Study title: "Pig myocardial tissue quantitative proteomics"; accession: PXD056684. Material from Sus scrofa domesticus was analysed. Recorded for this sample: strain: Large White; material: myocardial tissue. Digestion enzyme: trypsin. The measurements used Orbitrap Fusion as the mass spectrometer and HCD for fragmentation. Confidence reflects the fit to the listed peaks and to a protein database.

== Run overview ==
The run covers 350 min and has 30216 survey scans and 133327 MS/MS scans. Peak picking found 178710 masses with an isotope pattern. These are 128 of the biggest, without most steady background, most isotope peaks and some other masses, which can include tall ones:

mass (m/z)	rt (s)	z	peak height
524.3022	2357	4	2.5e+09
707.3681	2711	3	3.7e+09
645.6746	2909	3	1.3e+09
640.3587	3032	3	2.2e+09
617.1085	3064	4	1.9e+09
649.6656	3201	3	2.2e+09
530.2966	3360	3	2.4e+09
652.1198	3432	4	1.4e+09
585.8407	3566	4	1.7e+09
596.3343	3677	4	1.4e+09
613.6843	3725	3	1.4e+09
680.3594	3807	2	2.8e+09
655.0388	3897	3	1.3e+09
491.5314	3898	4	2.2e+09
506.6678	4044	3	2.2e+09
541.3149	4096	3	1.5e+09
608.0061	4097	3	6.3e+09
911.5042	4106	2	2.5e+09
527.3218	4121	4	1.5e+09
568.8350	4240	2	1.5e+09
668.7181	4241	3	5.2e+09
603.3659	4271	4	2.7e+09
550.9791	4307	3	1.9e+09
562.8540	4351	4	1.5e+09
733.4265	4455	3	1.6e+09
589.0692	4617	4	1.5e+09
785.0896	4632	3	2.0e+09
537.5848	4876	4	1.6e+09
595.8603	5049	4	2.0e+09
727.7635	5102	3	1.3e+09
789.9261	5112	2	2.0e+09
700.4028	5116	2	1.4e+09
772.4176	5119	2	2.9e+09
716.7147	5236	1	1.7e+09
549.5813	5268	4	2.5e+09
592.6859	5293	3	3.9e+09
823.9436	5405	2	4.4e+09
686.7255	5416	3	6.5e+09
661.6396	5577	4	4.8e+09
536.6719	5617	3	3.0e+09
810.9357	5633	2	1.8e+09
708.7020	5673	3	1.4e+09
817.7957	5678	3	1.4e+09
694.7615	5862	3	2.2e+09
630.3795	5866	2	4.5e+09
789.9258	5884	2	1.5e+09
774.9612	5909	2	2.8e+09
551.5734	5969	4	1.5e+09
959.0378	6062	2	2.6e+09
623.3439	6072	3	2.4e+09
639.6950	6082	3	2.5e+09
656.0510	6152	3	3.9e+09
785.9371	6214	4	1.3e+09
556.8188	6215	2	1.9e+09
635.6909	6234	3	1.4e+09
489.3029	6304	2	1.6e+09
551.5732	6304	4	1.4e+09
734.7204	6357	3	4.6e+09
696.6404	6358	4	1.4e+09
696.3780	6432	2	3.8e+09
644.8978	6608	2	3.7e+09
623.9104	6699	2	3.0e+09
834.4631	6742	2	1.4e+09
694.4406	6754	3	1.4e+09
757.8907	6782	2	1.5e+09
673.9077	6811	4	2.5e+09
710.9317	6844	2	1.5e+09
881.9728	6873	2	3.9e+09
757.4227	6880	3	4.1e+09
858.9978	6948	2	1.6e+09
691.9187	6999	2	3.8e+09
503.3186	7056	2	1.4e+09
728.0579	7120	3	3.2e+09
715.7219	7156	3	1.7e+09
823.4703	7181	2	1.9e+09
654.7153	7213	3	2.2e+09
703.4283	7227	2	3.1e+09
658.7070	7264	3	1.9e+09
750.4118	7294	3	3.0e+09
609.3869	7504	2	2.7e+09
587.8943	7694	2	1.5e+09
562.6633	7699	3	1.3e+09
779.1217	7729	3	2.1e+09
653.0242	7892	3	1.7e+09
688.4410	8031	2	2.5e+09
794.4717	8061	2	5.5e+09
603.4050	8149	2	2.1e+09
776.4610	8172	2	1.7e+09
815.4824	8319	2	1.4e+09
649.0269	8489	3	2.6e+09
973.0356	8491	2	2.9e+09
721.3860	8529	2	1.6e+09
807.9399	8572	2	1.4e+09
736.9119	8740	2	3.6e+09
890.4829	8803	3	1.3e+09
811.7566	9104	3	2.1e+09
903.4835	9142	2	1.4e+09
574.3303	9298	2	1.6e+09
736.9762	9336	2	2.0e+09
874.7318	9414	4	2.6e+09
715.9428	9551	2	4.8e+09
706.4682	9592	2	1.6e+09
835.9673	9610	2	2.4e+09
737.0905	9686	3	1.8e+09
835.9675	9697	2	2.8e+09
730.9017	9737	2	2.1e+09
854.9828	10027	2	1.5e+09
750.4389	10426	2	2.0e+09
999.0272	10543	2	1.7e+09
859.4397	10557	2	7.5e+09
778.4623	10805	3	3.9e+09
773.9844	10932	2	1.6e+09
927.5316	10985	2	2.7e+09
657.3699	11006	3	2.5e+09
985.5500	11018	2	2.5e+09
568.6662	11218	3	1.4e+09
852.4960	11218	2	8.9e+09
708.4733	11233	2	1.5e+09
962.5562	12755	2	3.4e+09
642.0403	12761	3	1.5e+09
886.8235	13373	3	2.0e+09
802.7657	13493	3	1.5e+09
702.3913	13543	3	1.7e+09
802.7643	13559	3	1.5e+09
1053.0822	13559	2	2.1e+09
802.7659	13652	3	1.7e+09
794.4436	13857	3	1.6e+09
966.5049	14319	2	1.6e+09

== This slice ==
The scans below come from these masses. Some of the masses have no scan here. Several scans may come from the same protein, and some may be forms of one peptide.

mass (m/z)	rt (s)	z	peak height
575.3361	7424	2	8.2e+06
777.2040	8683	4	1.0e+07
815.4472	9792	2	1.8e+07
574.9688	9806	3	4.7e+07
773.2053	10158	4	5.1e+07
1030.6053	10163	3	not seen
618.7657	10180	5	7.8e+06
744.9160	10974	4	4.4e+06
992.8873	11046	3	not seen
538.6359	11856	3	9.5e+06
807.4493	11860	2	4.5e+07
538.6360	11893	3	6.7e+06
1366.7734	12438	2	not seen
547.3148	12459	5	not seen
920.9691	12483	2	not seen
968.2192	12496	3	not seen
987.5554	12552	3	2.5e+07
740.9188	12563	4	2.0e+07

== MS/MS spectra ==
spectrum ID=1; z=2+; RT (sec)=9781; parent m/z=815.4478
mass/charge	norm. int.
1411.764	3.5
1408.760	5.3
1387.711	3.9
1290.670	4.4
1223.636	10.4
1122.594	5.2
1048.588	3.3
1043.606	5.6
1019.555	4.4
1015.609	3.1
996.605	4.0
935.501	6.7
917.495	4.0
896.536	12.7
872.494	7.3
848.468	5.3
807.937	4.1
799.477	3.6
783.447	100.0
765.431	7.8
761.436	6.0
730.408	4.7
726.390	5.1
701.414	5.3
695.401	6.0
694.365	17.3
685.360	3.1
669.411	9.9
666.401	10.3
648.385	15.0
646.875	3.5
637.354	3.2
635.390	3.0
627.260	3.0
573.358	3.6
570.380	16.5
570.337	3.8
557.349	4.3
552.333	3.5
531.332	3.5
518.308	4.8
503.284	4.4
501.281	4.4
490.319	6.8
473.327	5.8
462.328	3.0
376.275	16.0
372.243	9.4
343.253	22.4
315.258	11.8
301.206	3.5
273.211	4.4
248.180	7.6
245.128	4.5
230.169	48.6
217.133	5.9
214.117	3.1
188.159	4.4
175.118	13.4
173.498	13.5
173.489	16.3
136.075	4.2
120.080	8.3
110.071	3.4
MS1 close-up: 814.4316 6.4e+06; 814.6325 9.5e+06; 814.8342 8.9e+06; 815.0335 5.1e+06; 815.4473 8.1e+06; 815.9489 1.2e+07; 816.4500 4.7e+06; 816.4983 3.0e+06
Peaks accounted for: 175.12 y1, 518.31 y4, 343.25 b1, 531.33 b3, 765.43 b5, 501.28 y4-NH3, 872.49 y8-CH4SO, 1122.59 y10-CH4SO, 1223.64 y11-CH4SO, 848.47 b6-CH4SO, 935.50 b7-CH4SO, 1048.59 b8-CH4SO, 315.26 a1, 783.45 parent-CH4SO²⁺, 120.08 immonium F, 136.08 immonium Y, 230.17 cleaved tag
Best candidate: [TMT6plex]-LTSYAM[Oxidation]SIPFVR [90%]

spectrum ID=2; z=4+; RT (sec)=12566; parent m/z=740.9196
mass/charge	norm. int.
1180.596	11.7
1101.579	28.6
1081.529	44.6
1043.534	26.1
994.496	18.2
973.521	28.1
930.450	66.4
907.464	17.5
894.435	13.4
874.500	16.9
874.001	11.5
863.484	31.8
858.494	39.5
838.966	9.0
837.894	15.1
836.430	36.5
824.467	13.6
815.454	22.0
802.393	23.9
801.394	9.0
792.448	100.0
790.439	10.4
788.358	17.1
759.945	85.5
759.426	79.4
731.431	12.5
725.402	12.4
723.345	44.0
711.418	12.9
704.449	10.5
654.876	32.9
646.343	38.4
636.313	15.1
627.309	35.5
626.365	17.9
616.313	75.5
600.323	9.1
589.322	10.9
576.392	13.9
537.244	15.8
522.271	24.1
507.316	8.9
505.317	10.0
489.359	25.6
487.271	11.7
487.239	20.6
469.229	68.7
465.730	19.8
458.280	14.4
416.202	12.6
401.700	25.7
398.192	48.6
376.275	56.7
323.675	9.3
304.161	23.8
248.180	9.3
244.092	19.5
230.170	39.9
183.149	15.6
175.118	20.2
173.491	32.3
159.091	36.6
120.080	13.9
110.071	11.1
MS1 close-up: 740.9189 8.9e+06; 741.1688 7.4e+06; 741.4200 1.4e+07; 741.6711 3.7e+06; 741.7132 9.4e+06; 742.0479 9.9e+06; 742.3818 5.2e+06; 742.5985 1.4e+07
Peaks accounted for: 175.12 y1, 304.16 y2, 627.31 y5, 626.37 y9²⁺, 654.88 y10²⁺, 711.42 y11²⁺, 759.95 y12²⁺, 824.47 y13²⁺, 874.00 y14²⁺, 458.28 b1, 589.32 b2, 646.34 b3, 323.68 b3²⁺, 759.43 b4, 858.49 b5, 973.52 b6, 1101.58 b7, 815.45 y13-H2O²⁺, 731.43 a4, 230.17 cleaved tag, 874.50 y14²⁺ M+1
Best candidate: [TMT6plex]-K[Succinyl]MGLVDQLVEPLGPGLK[TMT6plex]PPEER [90%]

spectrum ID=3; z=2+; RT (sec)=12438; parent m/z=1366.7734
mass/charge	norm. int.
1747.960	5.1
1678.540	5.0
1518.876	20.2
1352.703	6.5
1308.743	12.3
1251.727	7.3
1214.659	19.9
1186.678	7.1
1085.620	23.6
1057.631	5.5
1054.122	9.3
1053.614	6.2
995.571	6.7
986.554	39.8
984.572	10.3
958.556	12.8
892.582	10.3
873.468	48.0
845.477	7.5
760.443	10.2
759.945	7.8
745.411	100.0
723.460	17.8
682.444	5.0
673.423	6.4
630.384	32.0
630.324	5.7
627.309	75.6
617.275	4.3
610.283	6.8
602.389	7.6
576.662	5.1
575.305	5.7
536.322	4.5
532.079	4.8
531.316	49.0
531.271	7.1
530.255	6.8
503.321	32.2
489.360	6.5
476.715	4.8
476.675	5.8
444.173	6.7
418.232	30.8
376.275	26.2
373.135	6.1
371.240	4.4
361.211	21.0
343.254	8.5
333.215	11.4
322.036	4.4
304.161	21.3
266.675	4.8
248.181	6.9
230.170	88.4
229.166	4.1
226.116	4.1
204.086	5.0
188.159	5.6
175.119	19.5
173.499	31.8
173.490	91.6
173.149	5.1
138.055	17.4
Relative to scan 2, the neutral mass is about 228.12 Da lighter. The peaks in common include scan 2's y1, y2, y5 and y12²⁺. Shifted by that mass: scan 2's b2 to 361.21 (b1 here), b3 to 418.23 (b2 here), b4 to 531.32 (b3 here), b5 to 630.38 (b4 here), b6 to 745.41 (b5 here).
Peaks accounted for: 175.12 y1, 304.16 y2, 530.26 y4, 627.31 y5, 984.57 y6, 1251.73 y9, 1308.74 y10, 1518.88 y12, 759.95 y12²⁺, 1186.68 y20²⁺, 361.21 b1, 418.23 b2, 531.32 b3, 630.38 b4, 745.41 b5, 873.47 b6, 986.55 b7, 1085.62 b8, 1214.66 b9, 1053.61 b16²⁺, 610.28 y5-NH3, 333.22 a1, 503.32 a3, 602.39 a4, 845.48 a6, 958.56 a7, 1057.63 a8, 230.17 cleaved tag, 760.44 y12²⁺ M+1, 1054.12 b16²⁺ M+1
Best candidate: [TMT6plex]-MGLVDQLVEPLGPGLK[TMT6plex]PPEER [99%]

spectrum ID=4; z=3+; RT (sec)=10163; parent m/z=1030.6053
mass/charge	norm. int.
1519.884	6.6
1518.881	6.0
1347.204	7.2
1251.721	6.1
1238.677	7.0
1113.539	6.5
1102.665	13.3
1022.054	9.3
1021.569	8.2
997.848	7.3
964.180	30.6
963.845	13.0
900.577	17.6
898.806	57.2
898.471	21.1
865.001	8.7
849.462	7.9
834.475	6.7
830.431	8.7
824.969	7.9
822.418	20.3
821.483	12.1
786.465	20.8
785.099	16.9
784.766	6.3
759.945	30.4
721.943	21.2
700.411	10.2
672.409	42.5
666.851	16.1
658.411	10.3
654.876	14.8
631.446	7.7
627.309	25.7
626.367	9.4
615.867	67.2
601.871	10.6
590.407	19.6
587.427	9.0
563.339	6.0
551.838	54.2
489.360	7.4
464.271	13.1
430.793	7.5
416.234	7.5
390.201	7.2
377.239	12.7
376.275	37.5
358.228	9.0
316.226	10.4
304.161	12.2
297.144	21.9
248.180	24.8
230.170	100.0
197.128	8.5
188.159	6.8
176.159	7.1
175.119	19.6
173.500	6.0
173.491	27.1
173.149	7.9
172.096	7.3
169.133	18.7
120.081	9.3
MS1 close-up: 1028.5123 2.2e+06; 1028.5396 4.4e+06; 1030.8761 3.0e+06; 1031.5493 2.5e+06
Against scan 2, the neutral mass is about 129.14 Da heavier. The peaks in common include that scan's y1, y2, y5, y9²⁺, y10²⁺ and y12²⁺. Shifted by that mass: that scan's b1 to 587.43, b6 to 1102.67.
Peaks accounted for: 175.12 y1, 304.16 y2, 627.31 y5, 1251.72 y9, 626.37 y9²⁺, 654.88 y10²⁺, 1518.88 y12, 759.95 y12²⁺, 587.43 b1, 1102.67 b6, 551.84 b6²⁺, 615.87 b7²⁺, 672.41 b8²⁺, 721.94 b9²⁺, 786.47 b10²⁺, 865.00 y14-H2O²⁺, 230.17 cleaved tag, 1519.88 y12 M+1
Best candidate: [TMT6plex]-K[TMT6plex]MGLVDQLVEPLGPGLK[TMT6plex]PPEER [99%]
Likely also present: [TMT6plex]-FSVSGDYQLEDTLK[TMT6plex], 2+, precursor 1030.55. Ions: 376.28 y1, 464.27 b2, 489.36 y2, 563.34 b3, 590.41 y3, 822.42 b6, 834.48 y5, 1113.54 b8, 1238.68 y8

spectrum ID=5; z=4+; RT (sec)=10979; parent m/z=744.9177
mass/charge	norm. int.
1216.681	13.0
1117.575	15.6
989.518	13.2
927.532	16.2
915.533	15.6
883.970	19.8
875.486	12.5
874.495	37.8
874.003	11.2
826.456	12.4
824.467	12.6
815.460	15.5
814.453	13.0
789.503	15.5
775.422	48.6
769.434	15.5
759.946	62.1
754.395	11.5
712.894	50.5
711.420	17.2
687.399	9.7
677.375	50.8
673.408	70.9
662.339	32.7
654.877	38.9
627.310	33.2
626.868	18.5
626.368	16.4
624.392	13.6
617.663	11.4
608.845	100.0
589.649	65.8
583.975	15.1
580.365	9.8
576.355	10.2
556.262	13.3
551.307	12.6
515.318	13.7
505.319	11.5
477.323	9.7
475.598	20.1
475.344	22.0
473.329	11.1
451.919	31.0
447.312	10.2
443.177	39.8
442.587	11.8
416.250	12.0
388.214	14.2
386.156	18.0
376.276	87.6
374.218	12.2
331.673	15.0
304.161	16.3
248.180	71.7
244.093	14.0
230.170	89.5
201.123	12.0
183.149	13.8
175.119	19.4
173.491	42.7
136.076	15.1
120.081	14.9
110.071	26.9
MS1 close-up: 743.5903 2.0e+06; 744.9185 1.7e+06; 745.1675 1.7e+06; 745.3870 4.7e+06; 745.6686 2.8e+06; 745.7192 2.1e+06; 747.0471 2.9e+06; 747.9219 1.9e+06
Against scan 2, the neutral mass is about 15.99 Da heavier. Recurring here: that scan's y2, y5, y9²⁺, y10²⁺, y11²⁺, y12²⁺, y13²⁺ and y14²⁺. Moved by the same mass, divided by the ion's charge: that scan's b3 to 662.34, b3²⁺ to 331.67, b4 to 775.42, b5 to 874.50, b6 to 989.52.
Peaks accounted for: 175.12 y1, 304.16 y2, 627.31 y5, 626.37 y9²⁺, 654.88 y10²⁺, 711.42 y11²⁺, 759.95 y12²⁺, 824.47 y13²⁺, 874.00 y14²⁺, 662.34 b3, 331.67 b3²⁺, 775.42 b4, 388.21 b4²⁺, 874.50 b5, 989.52 b6, 1117.58 b7, 815.46 y13-H2O²⁺, 230.17 cleaved tag, 626.87 y9²⁺ M+1
Best candidate: [TMT6plex]-K[Succinyl]M[Oxidation]GLVDQLVEPLGPGLK[TMT6plex]PPEER [90%]

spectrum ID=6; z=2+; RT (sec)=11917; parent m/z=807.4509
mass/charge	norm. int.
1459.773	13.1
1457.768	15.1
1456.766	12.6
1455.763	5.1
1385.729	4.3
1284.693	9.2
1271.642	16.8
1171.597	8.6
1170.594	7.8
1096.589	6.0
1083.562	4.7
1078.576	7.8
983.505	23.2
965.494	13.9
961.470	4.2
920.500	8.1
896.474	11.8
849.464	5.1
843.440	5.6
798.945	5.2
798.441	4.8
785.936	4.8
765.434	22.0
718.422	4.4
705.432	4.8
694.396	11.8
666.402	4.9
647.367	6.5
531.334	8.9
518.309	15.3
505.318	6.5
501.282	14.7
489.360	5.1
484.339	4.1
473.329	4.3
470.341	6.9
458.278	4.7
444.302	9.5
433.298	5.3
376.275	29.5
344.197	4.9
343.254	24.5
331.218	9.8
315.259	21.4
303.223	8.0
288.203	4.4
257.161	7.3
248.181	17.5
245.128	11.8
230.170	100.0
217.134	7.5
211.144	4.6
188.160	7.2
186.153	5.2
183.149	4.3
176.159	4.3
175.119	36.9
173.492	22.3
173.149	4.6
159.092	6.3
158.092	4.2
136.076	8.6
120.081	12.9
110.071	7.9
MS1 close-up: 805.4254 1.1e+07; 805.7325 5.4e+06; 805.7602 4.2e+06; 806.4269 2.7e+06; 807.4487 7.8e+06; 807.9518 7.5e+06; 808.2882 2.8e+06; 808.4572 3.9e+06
Relative to scan 1, the neutral mass is about 15.99 Da lighter. Recurring here: scan 1's b1, b3, b5, y1 and y4.
Peaks accounted for: 175.12 y1, 518.31 y4, 718.42 y6, 849.46 y7, 920.50 y8, 1083.56 y9, 1170.59 y10, 1271.64 y11, 343.25 b1, 444.30 b2, 531.33 b3, 694.40 b4, 765.43 b5, 896.47 b6, 983.51 b7, 1096.59 b8, 158.09 y1-NH3, 257.16 y2-NH3, 501.28 y4-NH3, 965.49 b7-H2O, 1078.58 b8-H2O, 315.26 a1, 666.40 a4, 798.44 parent-H2O²⁺, 183.15 IP-CO internal, 211.14 IP internal, 217.13 PF-CO internal, 245.13 PF internal, 344.20 PFV internal, 120.08 immonium F, 136.08 immonium Y, 230.17 cleaved tag, 798.95 parent-H2O²⁺ M+1, 1171.60 y10 M+1
Best candidate: [TMT6plex]-LTSYAMSIPFVR [99%]

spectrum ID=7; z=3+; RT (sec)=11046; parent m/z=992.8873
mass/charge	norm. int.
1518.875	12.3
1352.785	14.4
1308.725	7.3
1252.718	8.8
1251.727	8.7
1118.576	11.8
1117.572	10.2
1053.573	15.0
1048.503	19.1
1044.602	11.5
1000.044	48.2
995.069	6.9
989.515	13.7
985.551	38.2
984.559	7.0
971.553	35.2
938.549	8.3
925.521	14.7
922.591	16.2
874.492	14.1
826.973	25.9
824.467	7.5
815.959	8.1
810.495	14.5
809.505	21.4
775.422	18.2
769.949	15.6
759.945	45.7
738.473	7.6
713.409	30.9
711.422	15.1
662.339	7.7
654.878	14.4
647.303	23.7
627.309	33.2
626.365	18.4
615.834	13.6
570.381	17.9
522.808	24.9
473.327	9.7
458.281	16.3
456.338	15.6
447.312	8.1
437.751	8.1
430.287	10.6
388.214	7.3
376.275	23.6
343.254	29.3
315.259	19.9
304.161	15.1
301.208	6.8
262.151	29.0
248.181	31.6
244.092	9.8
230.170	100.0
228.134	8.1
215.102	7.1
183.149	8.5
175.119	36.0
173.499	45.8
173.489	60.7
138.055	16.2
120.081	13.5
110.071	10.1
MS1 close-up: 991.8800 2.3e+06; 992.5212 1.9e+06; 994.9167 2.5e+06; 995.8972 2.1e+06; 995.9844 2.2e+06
Same neutral mass as scan 5, at another charge. The peaks in common include scan 5's y1, y2, y5, y9²⁺, y10²⁺, y11²⁺, y12²⁺ and y13²⁺.
Peaks accounted for: 175.12 y1, 304.16 y2, 627.31 y5, 984.56 y6, 1251.73 y9, 626.37 y9²⁺, 654.88 y10²⁺, 711.42 y11²⁺, 1518.88 y12, 759.95 y12²⁺, 824.47 y13²⁺, 458.28 b1, 662.34 b3, 775.42 b4, 388.21 b4²⁺, 874.49 b5, 437.75 b5²⁺, 989.52 b6, 1117.57 b7, 615.83 b8²⁺, 815.96 y13-NH3²⁺, 810.50 b5-CH4SO, 925.52 b6-CH4SO, 1053.57 b7-CH4SO, 430.29 a1, 971.55 parent-CH4SO³⁺, 230.17 cleaved tag, 1118.58 b7 M+1
Best candidate: [TMT6plex]-K[Succinyl]M[Oxidation]GLVDQLVEPLGPGLK[TMT6plex]PPEER [90%]

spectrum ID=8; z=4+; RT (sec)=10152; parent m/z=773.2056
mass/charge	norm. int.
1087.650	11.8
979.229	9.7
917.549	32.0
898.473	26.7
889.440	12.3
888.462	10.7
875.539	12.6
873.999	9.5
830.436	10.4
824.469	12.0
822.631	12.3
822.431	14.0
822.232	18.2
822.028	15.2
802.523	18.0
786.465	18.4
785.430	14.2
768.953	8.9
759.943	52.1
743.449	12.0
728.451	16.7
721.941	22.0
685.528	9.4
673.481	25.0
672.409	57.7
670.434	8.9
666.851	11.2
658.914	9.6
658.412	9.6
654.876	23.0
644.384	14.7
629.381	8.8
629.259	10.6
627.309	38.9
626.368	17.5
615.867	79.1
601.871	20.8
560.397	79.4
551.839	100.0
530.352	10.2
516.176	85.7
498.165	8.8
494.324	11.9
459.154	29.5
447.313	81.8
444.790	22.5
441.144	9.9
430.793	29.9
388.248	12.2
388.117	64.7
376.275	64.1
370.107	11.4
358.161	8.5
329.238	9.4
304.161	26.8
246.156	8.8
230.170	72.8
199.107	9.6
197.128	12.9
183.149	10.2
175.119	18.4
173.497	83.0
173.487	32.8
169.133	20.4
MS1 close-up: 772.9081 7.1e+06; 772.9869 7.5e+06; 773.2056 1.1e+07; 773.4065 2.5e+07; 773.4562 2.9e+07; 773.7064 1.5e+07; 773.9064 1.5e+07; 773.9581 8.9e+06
The same neutral mass as scan 4, in a different charge state and at about the same time. The peaks in common include scan 4's b9²⁺, b10²⁺, y1, y2, y5, y9²⁺, y10²⁺ and y12²⁺.
Peaks accounted for: 175.12 y1, 304.16 y2, 627.31 y5, 626.37 y9²⁺, 654.88 y10²⁺, 759.94 y12²⁺, 824.47 y13²⁺, 874.00 y14²⁺, 388.25 b3²⁺, 444.79 b4²⁺, 494.32 b5²⁺, 551.84 b6²⁺, 615.87 b7²⁺, 672.41 b8²⁺, 721.94 b9²⁺, 786.47 b10²⁺, 768.95 parent-NH3⁴⁺, 230.17 cleaved tag
Best candidate: [TMT6plex]-K[TMT6plex]MGLVDQLVEPLGPGLK[TMT6plex]PPEER [99%]

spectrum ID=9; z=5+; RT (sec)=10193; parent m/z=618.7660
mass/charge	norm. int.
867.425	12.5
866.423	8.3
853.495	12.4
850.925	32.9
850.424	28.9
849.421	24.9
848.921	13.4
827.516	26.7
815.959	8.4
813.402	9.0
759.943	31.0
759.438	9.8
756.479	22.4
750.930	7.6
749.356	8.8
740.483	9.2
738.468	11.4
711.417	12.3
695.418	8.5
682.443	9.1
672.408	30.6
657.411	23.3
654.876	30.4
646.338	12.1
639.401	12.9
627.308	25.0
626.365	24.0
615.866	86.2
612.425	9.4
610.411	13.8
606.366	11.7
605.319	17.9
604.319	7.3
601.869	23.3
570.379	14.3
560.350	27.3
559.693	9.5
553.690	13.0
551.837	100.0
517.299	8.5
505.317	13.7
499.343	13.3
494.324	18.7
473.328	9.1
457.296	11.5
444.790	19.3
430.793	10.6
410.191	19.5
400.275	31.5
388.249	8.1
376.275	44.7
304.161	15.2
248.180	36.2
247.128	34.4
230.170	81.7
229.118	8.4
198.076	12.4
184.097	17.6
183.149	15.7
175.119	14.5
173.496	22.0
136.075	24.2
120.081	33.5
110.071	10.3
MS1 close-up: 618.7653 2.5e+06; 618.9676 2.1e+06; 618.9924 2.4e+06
The same neutral mass as scan 8, at another charge. Shared peaks include that scan's b7²⁺, b8²⁺, y1, y2, y5, y9²⁺, y10²⁺ and y12²⁺.
Peaks accounted for: 175.12 y1, 304.16 y2, 627.31 y5, 626.37 y9²⁺, 654.88 y10²⁺, 711.42 y11²⁺, 759.94 y12²⁺, 388.25 b3²⁺, 444.79 b4²⁺, 494.32 b5²⁺, 551.84 b6²⁺, 615.87 b7²⁺, 672.41 b8²⁺, 815.96 y13-NH3²⁺, 230.17 cleaved tag
Best candidate: [TMT6plex]-K[TMT6plex]MGLVDQLVEPLGPGLK[TMT6plex]PPEER [99%]

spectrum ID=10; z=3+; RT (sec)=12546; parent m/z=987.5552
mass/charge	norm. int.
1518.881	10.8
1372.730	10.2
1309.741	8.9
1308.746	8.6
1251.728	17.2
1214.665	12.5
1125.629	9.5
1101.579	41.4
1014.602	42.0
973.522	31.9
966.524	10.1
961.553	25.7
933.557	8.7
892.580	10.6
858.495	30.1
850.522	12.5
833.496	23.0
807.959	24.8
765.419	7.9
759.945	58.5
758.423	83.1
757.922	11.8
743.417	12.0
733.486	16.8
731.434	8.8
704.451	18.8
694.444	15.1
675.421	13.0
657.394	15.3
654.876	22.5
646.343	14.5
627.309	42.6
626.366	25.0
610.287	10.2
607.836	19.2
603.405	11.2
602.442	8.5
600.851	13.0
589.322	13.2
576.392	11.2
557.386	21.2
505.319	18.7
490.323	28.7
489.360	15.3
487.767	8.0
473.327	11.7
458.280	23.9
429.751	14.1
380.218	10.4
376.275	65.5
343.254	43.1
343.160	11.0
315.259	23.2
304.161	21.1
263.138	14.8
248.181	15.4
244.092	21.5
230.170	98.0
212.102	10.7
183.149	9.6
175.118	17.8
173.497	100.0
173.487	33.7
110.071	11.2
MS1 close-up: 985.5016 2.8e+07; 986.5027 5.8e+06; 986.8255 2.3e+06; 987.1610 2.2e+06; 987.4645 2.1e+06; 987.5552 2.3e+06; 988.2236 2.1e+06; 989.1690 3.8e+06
The same neutral mass as scan 2, at another charge and at about the same time. The peaks in common include scan 2's b6, b7, y1, y2, y5, y9²⁺, y10²⁺ and y12²⁺.
Peaks accounted for: 175.12 y1, 304.16 y2, 627.31 y5, 1251.73 y9, 626.37 y9²⁺, 1308.75 y10, 654.88 y10²⁺, 1518.88 y12, 759.95 y12²⁺, 458.28 b1, 589.32 b2, 646.34 b3, 380.22 b4²⁺, 858.50 b5, 429.75 b5²⁺, 973.52 b6, 1101.58 b7, 1214.67 b8, 607.84 b8²⁺, 610.29 y5-NH3, 212.10 GPG internal, 343.16 VDQ internal, 230.17 cleaved tag, 1309.74 y10 M+1
Best candidate: [TMT6plex]-K[Succinyl]MGLVDQLVEPLGPGLK[TMT6plex]PPEER [90%]

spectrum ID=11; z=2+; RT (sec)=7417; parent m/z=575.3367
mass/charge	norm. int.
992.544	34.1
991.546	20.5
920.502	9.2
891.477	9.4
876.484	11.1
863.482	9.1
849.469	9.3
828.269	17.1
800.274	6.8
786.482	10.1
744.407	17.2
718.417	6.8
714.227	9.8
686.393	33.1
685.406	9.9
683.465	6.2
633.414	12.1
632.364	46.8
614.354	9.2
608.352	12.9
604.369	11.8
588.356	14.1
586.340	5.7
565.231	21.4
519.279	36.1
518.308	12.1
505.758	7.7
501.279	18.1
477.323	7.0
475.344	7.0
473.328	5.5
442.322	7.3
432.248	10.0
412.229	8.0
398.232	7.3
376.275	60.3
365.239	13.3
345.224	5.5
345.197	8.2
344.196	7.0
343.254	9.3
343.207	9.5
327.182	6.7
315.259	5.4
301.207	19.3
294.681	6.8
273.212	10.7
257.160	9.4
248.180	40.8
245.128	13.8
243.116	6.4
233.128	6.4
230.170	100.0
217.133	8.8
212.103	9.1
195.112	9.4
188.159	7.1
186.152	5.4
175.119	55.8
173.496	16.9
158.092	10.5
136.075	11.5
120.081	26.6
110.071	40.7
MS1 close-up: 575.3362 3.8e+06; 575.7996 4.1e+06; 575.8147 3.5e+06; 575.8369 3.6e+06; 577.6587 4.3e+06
Compared with scan 6, the neutral mass is about 464.23 Da lighter. Recurring here: that scan's y1, y4, y6 and y7. Moved by the same mass: scan 6's b5 to 301.21 (b1 here), b6 to 432.25 (b2 here), b7 to 519.28 (b3 here), b8 to 632.36 (b4 here).
Peaks accounted for: 175.12 y1, 518.31 y4, 718.42 y6, 849.47 y7, 301.21 b1, 432.25 b2, 519.28 b3, 632.36 b4, 876.48 b6, 158.09 y1-NH3, 257.16 y2-NH3, 501.28 y4-NH3, 614.35 b4-H2O, 273.21 a1, 604.37 a4, 344.20 PFV internal, 120.08 immonium F, 230.17 cleaved tag
Best candidate: [TMT6plex]-AMSIPFVR [99%]

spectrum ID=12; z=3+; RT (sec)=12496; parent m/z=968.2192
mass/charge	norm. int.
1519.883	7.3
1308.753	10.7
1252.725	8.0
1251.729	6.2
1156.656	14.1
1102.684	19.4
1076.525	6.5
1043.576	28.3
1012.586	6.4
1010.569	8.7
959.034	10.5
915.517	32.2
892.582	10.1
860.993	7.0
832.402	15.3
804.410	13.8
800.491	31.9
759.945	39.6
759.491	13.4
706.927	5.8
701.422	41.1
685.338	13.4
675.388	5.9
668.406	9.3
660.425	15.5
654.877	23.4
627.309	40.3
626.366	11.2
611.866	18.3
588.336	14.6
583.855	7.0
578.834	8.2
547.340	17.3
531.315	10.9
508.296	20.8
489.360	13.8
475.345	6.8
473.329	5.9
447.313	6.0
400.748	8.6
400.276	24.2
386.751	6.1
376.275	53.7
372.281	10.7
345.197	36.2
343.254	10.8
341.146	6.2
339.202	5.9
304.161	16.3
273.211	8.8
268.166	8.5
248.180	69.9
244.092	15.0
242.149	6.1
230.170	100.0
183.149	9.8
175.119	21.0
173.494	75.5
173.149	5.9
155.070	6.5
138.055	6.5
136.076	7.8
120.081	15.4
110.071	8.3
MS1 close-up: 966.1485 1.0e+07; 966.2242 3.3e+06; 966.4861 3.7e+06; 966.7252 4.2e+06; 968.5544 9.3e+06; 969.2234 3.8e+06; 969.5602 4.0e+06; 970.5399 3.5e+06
Compared with scan 8, the neutral mass is about 187.16 Da lighter. Shared peaks include scan 8's y1, y2, y5, y9²⁺, y10²⁺ and y12²⁺. Moved by the same mass, divided by the ion's charge: that scan's b5²⁺ to 400.75, b8²⁺ to 578.83.
Peaks accounted for: 175.12 y1, 304.16 y2, 627.31 y5, 1251.73 y9, 626.37 y9²⁺, 1308.75 y10, 654.88 y10²⁺, 759.95 y12²⁺, 400.28 b1, 531.32 b2, 588.34 b3, 701.42 b4, 800.49 b5, 400.75 b5²⁺, 915.52 b6, 1043.58 b7, 1156.66 b8, 578.83 b8²⁺, 372.28 a1, 268.17 PLG internal, 230.17 cleaved tag, 1252.73 y9 M+1
Best candidate: [TMT6plex]-K[Acetyl]MGLVDQLVEPLGPGLK[TMT6plex]PPEER [90%]

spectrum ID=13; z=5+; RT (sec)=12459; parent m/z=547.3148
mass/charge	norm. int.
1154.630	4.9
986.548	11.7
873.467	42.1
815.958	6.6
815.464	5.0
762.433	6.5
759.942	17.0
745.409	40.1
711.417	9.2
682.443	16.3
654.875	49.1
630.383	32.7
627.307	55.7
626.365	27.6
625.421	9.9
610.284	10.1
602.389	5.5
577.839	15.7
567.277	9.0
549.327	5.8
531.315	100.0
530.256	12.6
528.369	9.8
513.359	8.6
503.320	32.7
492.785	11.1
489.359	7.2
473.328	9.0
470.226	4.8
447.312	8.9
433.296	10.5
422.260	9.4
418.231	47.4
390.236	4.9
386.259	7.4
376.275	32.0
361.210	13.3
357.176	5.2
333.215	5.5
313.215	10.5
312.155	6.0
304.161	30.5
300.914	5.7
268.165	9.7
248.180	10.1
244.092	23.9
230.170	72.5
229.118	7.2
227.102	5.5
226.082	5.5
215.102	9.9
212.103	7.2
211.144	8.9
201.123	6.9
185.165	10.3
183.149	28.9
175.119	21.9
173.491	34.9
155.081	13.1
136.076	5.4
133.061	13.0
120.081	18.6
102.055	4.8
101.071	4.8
The same neutral mass as scan 3, in a different charge state and at about the same time. The peaks in common include that scan's b5, b6, b7, y1, y2, y4, y5 and y12²⁺.
Peaks accounted for: 175.12 y1, 304.16 y2, 530.26 y4, 627.31 y5, 492.79 y6²⁺, 549.33 y7²⁺, 577.84 y8²⁺, 626.37 y9²⁺, 654.88 y10²⁺, 711.42 y11²⁺, 759.94 y12²⁺, 361.21 b1, 418.23 b2, 531.32 b3, 630.38 b4, 745.41 b5, 873.47 b6, 986.55 b7, 610.28 y5-NH3, 815.46 y13-H2O²⁺, 815.96 y13-NH3²⁺, 333.22 a1, 390.24 a2, 503.32 a3, 602.39 a4, 155.08 GP internal, 183.15 PL-CO internal, 201.12 VE-CO internal, 211.14 PL internal, 212.10 GPG internal, 215.10 VD internal, 227.10 EP internal, 229.12 VE internal, 244.09 DQ internal, 268.17 PLG internal, 357.18 DQL internal, 528.37 GLK[TMT6plex] internal, 625.42 PGLK[TMT6plex] internal, 101.07 immonium Q, 102.06 immonium E, 230.17 cleaved tag
Best candidate: [TMT6plex]-MGLVDQLVEPLGPGLK[TMT6plex]PPEER [99%]

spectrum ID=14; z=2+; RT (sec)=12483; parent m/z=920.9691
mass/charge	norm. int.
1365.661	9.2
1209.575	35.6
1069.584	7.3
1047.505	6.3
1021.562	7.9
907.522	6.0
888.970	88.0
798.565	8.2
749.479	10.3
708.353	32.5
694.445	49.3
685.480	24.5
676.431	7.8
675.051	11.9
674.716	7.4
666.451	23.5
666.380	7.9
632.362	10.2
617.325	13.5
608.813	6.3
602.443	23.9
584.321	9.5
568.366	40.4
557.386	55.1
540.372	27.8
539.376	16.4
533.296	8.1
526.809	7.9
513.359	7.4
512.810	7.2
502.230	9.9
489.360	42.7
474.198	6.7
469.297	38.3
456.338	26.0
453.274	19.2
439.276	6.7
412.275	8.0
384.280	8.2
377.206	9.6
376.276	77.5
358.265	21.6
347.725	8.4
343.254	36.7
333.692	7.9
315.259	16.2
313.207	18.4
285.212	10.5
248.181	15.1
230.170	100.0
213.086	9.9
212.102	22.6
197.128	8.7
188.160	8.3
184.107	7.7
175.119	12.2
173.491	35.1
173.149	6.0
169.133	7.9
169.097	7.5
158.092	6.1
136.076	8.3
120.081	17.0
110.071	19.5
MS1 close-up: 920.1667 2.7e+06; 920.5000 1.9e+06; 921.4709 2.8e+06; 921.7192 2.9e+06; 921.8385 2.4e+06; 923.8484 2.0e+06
Peaks accounted for: 175.12 y1, 708.35 y6, 1209.58 y11, 1365.66 y13, 377.21 b1, 533.30 b3, 632.36 b4, 158.09 y1-NH3, 412.28 b2-CH4SO, 469.30 b3-CH4SO, 568.37 b4-CH4SO, 1069.58 b9-CH4SO, 888.97 parent-CH4SO²⁺, 120.08 immonium F, 230.17 cleaved tag
Best candidate: [TMT6plex]-M[Oxidation]VGVPAAFDMMLTGR [90%]

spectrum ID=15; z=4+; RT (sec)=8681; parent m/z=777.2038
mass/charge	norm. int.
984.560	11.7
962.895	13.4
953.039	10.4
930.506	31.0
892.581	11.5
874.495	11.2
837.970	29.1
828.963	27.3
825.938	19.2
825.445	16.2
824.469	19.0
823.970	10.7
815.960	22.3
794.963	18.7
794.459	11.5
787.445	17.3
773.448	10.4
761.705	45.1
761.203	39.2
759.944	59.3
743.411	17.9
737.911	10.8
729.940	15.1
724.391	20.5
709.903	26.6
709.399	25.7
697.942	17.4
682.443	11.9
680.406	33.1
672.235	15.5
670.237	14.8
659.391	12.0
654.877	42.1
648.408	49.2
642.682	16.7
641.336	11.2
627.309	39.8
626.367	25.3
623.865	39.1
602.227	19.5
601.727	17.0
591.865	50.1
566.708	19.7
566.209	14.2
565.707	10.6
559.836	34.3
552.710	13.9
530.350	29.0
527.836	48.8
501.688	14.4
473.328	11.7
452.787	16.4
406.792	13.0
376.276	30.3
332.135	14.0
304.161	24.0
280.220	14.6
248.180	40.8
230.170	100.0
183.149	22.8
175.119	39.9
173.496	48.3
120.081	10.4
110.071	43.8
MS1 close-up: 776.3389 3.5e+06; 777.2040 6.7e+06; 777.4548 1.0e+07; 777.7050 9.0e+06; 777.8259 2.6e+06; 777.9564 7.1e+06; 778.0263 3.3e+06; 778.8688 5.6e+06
Against scan 4, this peptide measures about 15.99 Da heavier. Recurring here: scan 4's y1, y2, y5, y9²⁺, y10²⁺ and y12²⁺. Moved by the same mass, divided by the ion's charge: scan 4's b6²⁺ to 559.84, b7²⁺ to 623.87, b8²⁺ to 680.41, b9²⁺ to 729.94, b10²⁺ to 794.46.
Peaks accounted for: 175.12 y1, 304.16 y2, 627.31 y5, 984.56 y6, 626.37 y9²⁺, 654.88 y10²⁺, 759.94 y12²⁺, 824.47 y13²⁺, 452.79 b4²⁺, 559.84 b6²⁺, 623.87 b7²⁺, 680.41 b8²⁺, 729.94 b9²⁺, 794.46 b10²⁺, 815.96 y13-NH3²⁺, 761.20 parent-CH4SO⁴⁺, 230.17 cleaved tag, 794.96 b10²⁺ M+1
Best candidate: [TMT6plex]-K[TMT6plex]M[Oxidation]GLVDQLVEPLGPGLK[TMT6plex]PPEER [99%]

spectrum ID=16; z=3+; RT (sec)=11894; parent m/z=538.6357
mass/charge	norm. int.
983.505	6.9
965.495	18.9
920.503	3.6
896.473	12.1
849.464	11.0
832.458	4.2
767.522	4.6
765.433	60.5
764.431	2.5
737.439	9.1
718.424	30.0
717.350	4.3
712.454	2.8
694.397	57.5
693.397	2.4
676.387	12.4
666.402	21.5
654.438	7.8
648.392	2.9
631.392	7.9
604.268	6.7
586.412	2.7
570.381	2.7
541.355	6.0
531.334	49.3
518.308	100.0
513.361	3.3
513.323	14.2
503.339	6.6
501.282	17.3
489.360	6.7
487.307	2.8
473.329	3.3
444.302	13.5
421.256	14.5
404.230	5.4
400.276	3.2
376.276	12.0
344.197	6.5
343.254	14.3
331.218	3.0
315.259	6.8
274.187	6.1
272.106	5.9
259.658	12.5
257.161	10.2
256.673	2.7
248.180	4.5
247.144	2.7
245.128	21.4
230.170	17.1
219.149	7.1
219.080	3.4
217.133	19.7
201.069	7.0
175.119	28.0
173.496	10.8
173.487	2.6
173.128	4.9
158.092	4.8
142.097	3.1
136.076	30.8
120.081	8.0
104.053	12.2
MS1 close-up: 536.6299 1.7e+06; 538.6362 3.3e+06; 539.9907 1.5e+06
The same neutral mass as scan 6, in a different charge state and at about the same time. Recurring here: that scan's b5, b6, b7, y1, y4, y6, y7 and y8.
Peaks accounted for: 175.12 y1, 274.19 y2, 421.26 y3, 518.31 y4, 259.66 y4²⁺, 631.39 y5, 718.42 y6, 849.46 y7, 920.50 y8, 343.25 b1, 444.30 b2, 531.33 b3, 694.40 b4, 765.43 b5, 896.47 b6, 983.51 b7, 158.09 y1-NH3, 257.16 y2-NH3, 404.23 y3-NH3, 501.28 y4-NH3, 513.32 b3-H2O, 676.39 b4-H2O, 965.50 b7-H2O, 315.26 a1, 503.34 a3, 666.40 a4, 737.44 a5, 201.07 MS-H2O internal, 217.13 PF-CO internal, 219.08 MS internal, 219.15 FV-CO internal, 245.13 PF internal, 247.14 FV internal, 344.20 PFV internal, 104.05 immonium M, 120.08 immonium F, 136.08 immonium Y, 230.17 cleaved tag
Best candidate: [TMT6plex]-LTSYAMSIPFVR [99%]

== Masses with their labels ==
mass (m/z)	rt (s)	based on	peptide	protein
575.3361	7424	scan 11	[TMT6plex]-AMSIPFVR	HADHA
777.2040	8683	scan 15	[TMT6plex]-K[TMT6plex]M[Oxidation]GLVDQLVEPLGPGLK[TMT6plex]PPEER	HADHA
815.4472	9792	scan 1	[TMT6plex]-LTSYAM[Oxidation]SIPFVR	HADHA
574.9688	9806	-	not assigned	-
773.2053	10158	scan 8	[TMT6plex]-K[TMT6plex]MGLVDQLVEPLGPGLK[TMT6plex]PPEER	HADHA
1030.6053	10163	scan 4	[TMT6plex]-K[TMT6plex]MGLVDQLVEPLGPGLK[TMT6plex]PPEER	HADHA
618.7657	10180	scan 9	[TMT6plex]-K[TMT6plex]MGLVDQLVEPLGPGLK[TMT6plex]PPEER	HADHA
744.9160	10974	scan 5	[TMT6plex]-K[Succinyl]M[Oxidation]GLVDQLVEPLGPGLK[TMT6plex]PPEER	HADHA
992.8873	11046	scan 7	[TMT6plex]-K[Succinyl]M[Oxidation]GLVDQLVEPLGPGLK[TMT6plex]PPEER	HADHA
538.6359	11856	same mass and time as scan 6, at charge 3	[TMT6plex]-LTSYAMSIPFVR	HADHA
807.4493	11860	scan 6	[TMT6plex]-LTSYAMSIPFVR	HADHA
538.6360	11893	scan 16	[TMT6plex]-LTSYAMSIPFVR	HADHA
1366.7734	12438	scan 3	[TMT6plex]-MGLVDQLVEPLGPGLK[TMT6plex]PPEER	HADHA
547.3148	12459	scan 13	[TMT6plex]-MGLVDQLVEPLGPGLK[TMT6plex]PPEER	HADHA
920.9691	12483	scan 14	[TMT6plex]-M[Oxidation]VGVPAAFDMMLTGR	HADHA
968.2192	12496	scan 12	[TMT6plex]-K[Acetyl]MGLVDQLVEPLGPGLK[TMT6plex]PPEER	HADHA
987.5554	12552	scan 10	[TMT6plex]-K[Succinyl]MGLVDQLVEPLGPGLK[TMT6plex]PPEER	HADHA
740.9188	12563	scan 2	[TMT6plex]-K[Succinyl]MGLVDQLVEPLGPGLK[TMT6plex]PPEER	HADHA

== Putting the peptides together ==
- Scans 1, 2, 3, 4, 5, 6, 7, 8, 9, 10, 11, 12, 13, 14, 15 and 16: 5 peptides of Trifunctional enzyme subunit alpha, mitochondrial (HADHA, Q29554). These scans cover residues 191-205, 214-235 and 268-279 of its 763 residues.